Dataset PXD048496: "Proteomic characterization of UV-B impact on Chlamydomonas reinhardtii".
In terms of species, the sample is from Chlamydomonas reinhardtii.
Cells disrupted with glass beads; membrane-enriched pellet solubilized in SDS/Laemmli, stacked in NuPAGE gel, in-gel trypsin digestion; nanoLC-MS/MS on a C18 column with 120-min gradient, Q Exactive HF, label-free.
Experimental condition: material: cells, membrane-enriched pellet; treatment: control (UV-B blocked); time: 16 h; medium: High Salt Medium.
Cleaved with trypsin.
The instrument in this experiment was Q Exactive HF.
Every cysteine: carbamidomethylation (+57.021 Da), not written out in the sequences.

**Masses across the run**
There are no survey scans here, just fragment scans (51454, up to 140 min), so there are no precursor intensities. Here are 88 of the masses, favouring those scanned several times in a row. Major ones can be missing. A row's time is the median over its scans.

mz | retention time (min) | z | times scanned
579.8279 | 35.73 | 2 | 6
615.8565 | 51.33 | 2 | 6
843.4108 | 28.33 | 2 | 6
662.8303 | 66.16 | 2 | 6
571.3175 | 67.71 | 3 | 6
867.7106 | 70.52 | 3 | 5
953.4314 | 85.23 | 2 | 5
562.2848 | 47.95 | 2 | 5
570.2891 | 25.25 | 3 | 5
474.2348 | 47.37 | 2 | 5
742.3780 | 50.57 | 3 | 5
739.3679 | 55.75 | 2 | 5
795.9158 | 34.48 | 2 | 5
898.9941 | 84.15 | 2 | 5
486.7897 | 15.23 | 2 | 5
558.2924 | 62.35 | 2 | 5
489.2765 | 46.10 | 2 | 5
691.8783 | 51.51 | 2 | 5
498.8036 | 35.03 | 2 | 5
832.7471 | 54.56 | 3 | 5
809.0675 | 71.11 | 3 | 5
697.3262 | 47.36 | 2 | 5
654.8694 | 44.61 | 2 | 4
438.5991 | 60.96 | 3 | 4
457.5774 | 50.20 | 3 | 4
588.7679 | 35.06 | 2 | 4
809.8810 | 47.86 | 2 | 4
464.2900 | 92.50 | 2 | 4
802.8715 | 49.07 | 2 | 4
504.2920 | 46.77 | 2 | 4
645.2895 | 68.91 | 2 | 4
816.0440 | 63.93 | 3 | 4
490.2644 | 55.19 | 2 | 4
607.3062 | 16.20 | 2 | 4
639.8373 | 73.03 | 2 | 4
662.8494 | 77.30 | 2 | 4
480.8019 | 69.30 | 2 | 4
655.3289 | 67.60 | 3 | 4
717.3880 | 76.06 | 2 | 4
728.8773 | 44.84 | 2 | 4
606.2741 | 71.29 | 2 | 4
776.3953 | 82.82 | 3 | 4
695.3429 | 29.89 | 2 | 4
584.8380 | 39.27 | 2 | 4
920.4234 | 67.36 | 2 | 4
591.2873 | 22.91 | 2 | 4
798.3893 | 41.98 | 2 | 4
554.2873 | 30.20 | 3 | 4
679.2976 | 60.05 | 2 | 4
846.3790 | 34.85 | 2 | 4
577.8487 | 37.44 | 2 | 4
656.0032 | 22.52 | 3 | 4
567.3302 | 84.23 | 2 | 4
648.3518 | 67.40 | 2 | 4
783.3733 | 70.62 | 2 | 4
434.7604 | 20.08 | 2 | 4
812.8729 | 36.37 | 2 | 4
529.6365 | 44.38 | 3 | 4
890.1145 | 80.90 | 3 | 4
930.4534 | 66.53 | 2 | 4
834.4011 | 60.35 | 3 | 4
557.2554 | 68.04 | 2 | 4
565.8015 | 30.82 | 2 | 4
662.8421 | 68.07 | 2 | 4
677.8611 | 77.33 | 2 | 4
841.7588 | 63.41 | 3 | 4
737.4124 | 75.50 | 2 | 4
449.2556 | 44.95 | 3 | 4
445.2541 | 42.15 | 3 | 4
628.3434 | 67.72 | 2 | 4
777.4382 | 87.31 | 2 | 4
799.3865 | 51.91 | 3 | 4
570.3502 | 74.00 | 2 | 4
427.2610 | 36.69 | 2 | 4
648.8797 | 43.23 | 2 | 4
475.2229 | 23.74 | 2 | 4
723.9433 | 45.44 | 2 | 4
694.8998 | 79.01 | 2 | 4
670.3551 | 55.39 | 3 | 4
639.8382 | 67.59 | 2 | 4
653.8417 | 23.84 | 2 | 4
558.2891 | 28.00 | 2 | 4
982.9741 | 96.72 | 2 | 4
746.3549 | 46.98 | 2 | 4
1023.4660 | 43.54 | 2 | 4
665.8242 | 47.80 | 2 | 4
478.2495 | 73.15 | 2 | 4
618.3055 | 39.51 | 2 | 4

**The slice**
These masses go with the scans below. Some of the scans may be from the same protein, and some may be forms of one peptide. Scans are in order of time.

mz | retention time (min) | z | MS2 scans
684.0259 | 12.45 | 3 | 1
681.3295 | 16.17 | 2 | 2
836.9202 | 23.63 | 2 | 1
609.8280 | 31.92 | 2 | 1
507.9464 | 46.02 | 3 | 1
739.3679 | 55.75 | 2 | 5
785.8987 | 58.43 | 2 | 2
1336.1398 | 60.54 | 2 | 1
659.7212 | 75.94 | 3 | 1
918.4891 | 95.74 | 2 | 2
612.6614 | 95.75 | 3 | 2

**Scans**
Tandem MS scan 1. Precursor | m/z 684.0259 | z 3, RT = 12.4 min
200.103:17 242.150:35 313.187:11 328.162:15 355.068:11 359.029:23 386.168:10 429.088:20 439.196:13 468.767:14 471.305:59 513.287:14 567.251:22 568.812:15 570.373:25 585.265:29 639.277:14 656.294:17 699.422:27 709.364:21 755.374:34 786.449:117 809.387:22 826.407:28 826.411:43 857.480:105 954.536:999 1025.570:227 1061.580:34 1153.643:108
Fragment matches: 471.305 (y4); 570.373 (y5); 699.422 (y6); 786.449 (y7); 857.480 (y8); 954.536 (y9); 1025.570 (y10); 513.287 (y10++); 1153.643 (y11); 242.150 (b2); 313.187 (b3); 755.374 (b8); 826.407 (b9); 468.767 (y9-H2O++); 568.812 (y11-NH3++); 809.387 (b9-NH3); 200.103 (int. QA); 328.162 (int. QAQ); 386.168 (int. AQEG)
First choice: LQAQEGAGAAQAPASEVPAKR (0.99)

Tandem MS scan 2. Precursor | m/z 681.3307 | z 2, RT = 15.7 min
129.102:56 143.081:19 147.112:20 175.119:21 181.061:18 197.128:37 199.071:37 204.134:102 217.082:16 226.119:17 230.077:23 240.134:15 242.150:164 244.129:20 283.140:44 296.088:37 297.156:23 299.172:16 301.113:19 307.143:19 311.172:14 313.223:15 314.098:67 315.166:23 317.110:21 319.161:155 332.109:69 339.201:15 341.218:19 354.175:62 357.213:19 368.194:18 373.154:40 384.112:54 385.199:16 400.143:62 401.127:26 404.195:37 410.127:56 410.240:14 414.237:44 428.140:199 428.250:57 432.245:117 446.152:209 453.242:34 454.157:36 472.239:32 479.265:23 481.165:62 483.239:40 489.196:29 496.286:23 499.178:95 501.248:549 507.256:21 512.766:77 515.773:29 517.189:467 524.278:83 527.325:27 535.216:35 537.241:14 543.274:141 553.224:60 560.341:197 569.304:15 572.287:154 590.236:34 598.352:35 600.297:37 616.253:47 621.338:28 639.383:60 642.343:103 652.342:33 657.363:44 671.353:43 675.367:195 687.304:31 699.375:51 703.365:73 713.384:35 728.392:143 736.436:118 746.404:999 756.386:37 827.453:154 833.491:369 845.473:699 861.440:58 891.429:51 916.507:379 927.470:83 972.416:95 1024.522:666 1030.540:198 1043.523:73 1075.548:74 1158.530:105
Fragment matches: 147.112 (y1); 204.134 (y2); 319.161 (y3); 432.245 (y4); 560.341 (y5); 675.367 (y6); 746.404 (y7); 845.473 (y8); 916.507 (y9); 217.082 (b2); 332.109 (b3); 446.152 (b4); 517.189 (b5); 616.253 (b6); 1158.530 (b11); 129.102 (y1-H2O); 414.237 (y4-H2O); 657.363 (y6-H2O); 728.392 (y7-H2O); 199.071 (b2-H2O); 314.098 (b3-H2O); 428.140 (b4-H2O); 499.178 (b5-H2O); 489.196 (a5); 230.077 (int. DN); 242.150 (int. AVA); 244.129 (int. DK); 301.113 (int. DNA); 315.166 (int. ADK); 317.110 (int. SDN); 357.213 (int. DKI); 428.250 (int. ADKI); 472.239 (int. DKID)
First choice: [+27.9949]-TSDNAVADKIDGK (0.90)

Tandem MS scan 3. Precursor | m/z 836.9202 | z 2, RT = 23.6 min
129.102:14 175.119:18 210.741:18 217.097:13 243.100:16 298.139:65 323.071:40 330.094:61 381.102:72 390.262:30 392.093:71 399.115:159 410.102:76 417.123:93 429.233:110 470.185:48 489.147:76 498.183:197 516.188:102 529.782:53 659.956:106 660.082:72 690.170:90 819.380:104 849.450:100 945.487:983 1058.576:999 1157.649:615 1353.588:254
Fragment matches: 945.487 (y8); 1058.576 (y9); 529.782 (y9++); 1157.649 (y10); 330.094 (b3); 417.123 (b4); 516.188 (b5); 129.102 (y1-H2O); 399.115 (b4-H2O); 498.183 (b5-H2O)
First choice: [+27.9949]-EGDSVVIGQCRPLSK (0.35); alternatively other (0.65)

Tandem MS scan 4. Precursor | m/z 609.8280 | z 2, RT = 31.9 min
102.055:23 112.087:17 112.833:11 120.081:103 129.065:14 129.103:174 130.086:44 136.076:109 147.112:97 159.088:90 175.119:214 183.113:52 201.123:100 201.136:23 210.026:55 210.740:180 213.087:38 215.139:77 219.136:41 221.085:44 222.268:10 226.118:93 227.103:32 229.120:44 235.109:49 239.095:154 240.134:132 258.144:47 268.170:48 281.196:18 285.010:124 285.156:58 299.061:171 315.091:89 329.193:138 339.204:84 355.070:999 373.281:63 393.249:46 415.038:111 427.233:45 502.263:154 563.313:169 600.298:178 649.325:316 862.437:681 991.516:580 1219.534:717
Fragment matches: 175.119 (y1); 502.263 (y4); 649.325 (y5); 862.437 (y7); 201.123 (b2); 258.144 (b3); 183.113 (b2-H2O); 240.134 (b3-H2O); 339.204 (b4-H2O); 112.087 (immonium R-NH3); 120.081 (immonium F)
First choice: VTGVNVFPT[+27.9949]TR (0.45); alternatively VTGVNVFPTT[+27.9949]R (0.45)
These differ only in where the modification sits.

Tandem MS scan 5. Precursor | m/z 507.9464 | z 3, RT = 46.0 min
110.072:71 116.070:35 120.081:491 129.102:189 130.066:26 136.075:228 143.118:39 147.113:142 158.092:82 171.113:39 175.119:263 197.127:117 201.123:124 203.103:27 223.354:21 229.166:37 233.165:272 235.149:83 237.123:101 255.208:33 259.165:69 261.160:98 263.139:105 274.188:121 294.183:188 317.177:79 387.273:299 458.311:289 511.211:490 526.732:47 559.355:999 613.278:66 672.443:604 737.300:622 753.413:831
Fragment matches: 175.119 (y1); 274.188 (y2); 387.273 (y3); 458.311 (y4); 559.355 (y5); 672.443 (y6); 511.211 (b5); 737.300 (b7); 158.092 (y1-NH3); 110.072 (immonium H)
First choice: AAAHCPELLTALVR (0.99)

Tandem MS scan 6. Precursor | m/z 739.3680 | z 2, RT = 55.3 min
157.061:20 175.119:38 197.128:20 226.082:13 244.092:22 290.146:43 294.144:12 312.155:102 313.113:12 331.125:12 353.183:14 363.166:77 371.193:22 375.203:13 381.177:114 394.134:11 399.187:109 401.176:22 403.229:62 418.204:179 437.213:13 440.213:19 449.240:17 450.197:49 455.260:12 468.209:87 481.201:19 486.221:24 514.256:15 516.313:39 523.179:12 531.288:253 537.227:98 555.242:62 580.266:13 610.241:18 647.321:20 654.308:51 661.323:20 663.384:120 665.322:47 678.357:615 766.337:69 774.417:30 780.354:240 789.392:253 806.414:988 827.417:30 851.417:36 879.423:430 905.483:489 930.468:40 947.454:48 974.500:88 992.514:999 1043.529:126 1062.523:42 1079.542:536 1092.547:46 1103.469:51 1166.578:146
Fragment matches: 175.119 (y1); 290.146 (y2); 418.204 (y3); 531.288 (y4); 678.357 (y5); 806.414 (y6); 905.483 (y7); 992.514 (y8); 1079.542 (y9); 1166.578 (y10); 312.155 (b3); 399.187 (b4); 486.221 (b5); 947.454 (b9); 401.176 (y3-NH3); 514.256 (y4-NH3); 661.323 (y5-NH3); 789.392 (y6-NH3); 974.500 (y8-H2O); 1062.523 (y9-NH3); 294.144 (b3-H2O); 381.177 (b4-H2O); 468.209 (b5-H2O); 555.242 (b6-H2O); 654.308 (b7-H2O); 197.128 (a2); 371.193 (a4); 244.092 (int. QD); 375.203 (int. VQF)
First choice: [-17.0265]-QISSSSVQFLQDR (0.99)

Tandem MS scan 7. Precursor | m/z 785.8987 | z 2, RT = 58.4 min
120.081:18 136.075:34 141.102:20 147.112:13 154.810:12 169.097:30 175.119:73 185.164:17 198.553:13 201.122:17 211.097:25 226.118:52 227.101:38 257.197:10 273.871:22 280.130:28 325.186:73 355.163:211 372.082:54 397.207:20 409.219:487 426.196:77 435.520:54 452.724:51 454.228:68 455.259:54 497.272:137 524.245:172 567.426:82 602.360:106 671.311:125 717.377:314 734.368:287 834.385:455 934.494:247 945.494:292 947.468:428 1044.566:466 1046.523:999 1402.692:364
Fragment matches: 175.119 (y1); 409.219 (y3); 524.245 (y4); 671.311 (y5); 834.385 (y6); 947.468 (y7); 1046.523 (y8); 1402.692 (y11); 169.097 (b2); 426.196 (b4); 280.130 (b3-H2O); 141.102 (a2); 227.101 (int. PE); 355.163 (int. PEQ); 454.228 (int. PEQV); 120.081 (immonium F); 136.075 (immonium Y)
First choice: APEQVVLYFN[+0.9840]AYR (0.99)

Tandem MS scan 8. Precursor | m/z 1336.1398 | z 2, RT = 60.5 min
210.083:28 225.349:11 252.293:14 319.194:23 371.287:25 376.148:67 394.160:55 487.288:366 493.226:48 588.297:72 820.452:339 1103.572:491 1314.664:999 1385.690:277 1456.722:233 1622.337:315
Fragment matches: 319.194 (y3); 487.288 (y5); 820.452 (y8); 1103.572 (y11); 1314.664 (y13); 1385.690 (y14); 1456.722 (y15); 394.160 (b3); 493.226 (b4); 376.148 (b3-H2O); 588.297 (b5-H2O)
First choice: ETYVLYQCGTAAPNPADYGLPAATK (0.90)

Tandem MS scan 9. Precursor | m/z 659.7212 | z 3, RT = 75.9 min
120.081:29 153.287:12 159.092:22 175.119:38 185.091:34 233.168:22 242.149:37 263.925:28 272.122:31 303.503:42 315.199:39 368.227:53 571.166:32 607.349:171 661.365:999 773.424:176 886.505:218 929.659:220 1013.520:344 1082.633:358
Fragment matches: 175.119 (y1); 773.424 (y6); 886.505 (y7); 1082.633 (y9); 242.149 (b3); 272.122 (int. AAE)
First choice: VAAAEAVLVAPVLQQQLTR (0.90)

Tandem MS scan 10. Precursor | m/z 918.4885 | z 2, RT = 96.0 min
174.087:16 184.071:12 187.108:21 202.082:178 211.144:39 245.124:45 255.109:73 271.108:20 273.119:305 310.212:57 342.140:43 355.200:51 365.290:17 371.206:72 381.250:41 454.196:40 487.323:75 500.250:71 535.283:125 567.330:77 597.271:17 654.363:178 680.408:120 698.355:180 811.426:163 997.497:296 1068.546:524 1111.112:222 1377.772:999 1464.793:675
Fragment matches: 535.283 (y4); 698.355 (y5); 811.426 (y6); 997.497 (y7); 1068.546 (y8); 1377.772 (y11); 1464.793 (y12); 202.082 (b2); 273.119 (b3); 355.200 (y3-NH3); 184.071 (b2-H2O); 255.109 (b3-H2O); 174.087 (a2); 245.124 (a3); 187.108 (int. VS); 211.144 (int. PL); 310.212 (int. PLV); 371.206 (int. AWI); 381.250 (int. PLVA); 567.330 (int. PLVAW); 680.408 (int. PLVAWI)
First choice: NSAVSPLVAWIYYQPK (0.99)

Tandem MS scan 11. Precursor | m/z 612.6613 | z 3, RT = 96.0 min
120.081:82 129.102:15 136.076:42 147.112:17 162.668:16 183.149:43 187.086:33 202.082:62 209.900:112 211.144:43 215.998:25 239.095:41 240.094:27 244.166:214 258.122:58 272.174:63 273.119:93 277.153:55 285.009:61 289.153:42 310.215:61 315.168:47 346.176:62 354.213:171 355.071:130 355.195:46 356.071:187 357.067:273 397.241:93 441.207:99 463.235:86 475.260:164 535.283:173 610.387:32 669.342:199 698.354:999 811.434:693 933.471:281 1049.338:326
The same neutral mass as scan 10, in a different charge state and at about the same time. Shared peaks include scan 10's b2, b3, y4, y5 and y6.
Fragment matches: 147.112 (y1); 244.166 (y2); 535.283 (y4); 698.354 (y5); 811.434 (y6); 202.082 (b2); 273.119 (b3); 129.102 (y1-H2O); 354.213 (y3-H2O); 355.195 (y3-NH3); 441.207 (b5-H2O); 183.149 (int. PL-CO); 211.144 (int. PL); 258.122 (int. AW); 277.153 (int. IY); 310.215 (int. PLV); 397.241 (int. VSPL); 463.235 (int. WIY); 136.076 (immonium Y)
First choice: NSAVSPLVAWIYYQPK (0.90)

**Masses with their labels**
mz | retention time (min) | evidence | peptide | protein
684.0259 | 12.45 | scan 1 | LQAQEGAGAAQAPASEVPAKR | Uncharacterized protein (A0A2K3DLG9)
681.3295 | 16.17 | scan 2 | [+27.9949]-TSDNAVADKIDGK | Flagellar associated protein (A0A2K3E0J7)
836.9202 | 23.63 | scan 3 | [+27.9949]-EGDSVVIGQCRPLSK (only a guess) | Small ribosomal subunit protein uS17 N-terminal domain-containing protein (A8JHC3), if the peptide is right
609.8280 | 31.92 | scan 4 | VTGVNVFPT[+27.9949]TR (site uncertain) | Flagellar associated protein (A0A2K3E0J7)
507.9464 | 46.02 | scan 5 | AAAHCPELLTALVR | Uncharacterized protein (A0A2K3DLG9)
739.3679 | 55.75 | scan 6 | [-17.0265]-QISSSSVQFLQDR | Flagellar associated protein (A0A2K3E0J7)
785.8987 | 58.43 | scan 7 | APEQVVLYFN[+0.9840]AYR | Flagellar associated protein (A0A2K3E0J7)
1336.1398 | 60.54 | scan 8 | ETYVLYQCGTAAPNPADYGLPAATK | Flagellar associated protein (A0A2K3E0J7)
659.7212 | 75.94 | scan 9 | VAAAEAVLVAPVLQQQLTR | Uncharacterized protein (A0A2K3DLG9)
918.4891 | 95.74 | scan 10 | NSAVSPLVAWIYYQPK | Flagellar associated protein (A0A2K3E0J7)
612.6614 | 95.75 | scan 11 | NSAVSPLVAWIYYQPK | Flagellar associated protein (A0A2K3E0J7)

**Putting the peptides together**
- Scans 1, 5 and 9: 3 peptides of Uncharacterized protein (CHLRE_07g353700v5, A0A2K3DLG9). These scans cover residues 154-167 and 470-509 of its 584 residues.
- Scans 2, 4, 6, 7, 8, 10 and 11: 6 peptides of Flagellar associated protein (CHLRE_02g081050v5, A0A2K3E0J7). These scans cover residues 37-60, 89-113, 165-177, 246-261 and 269-281 of its 529 residues.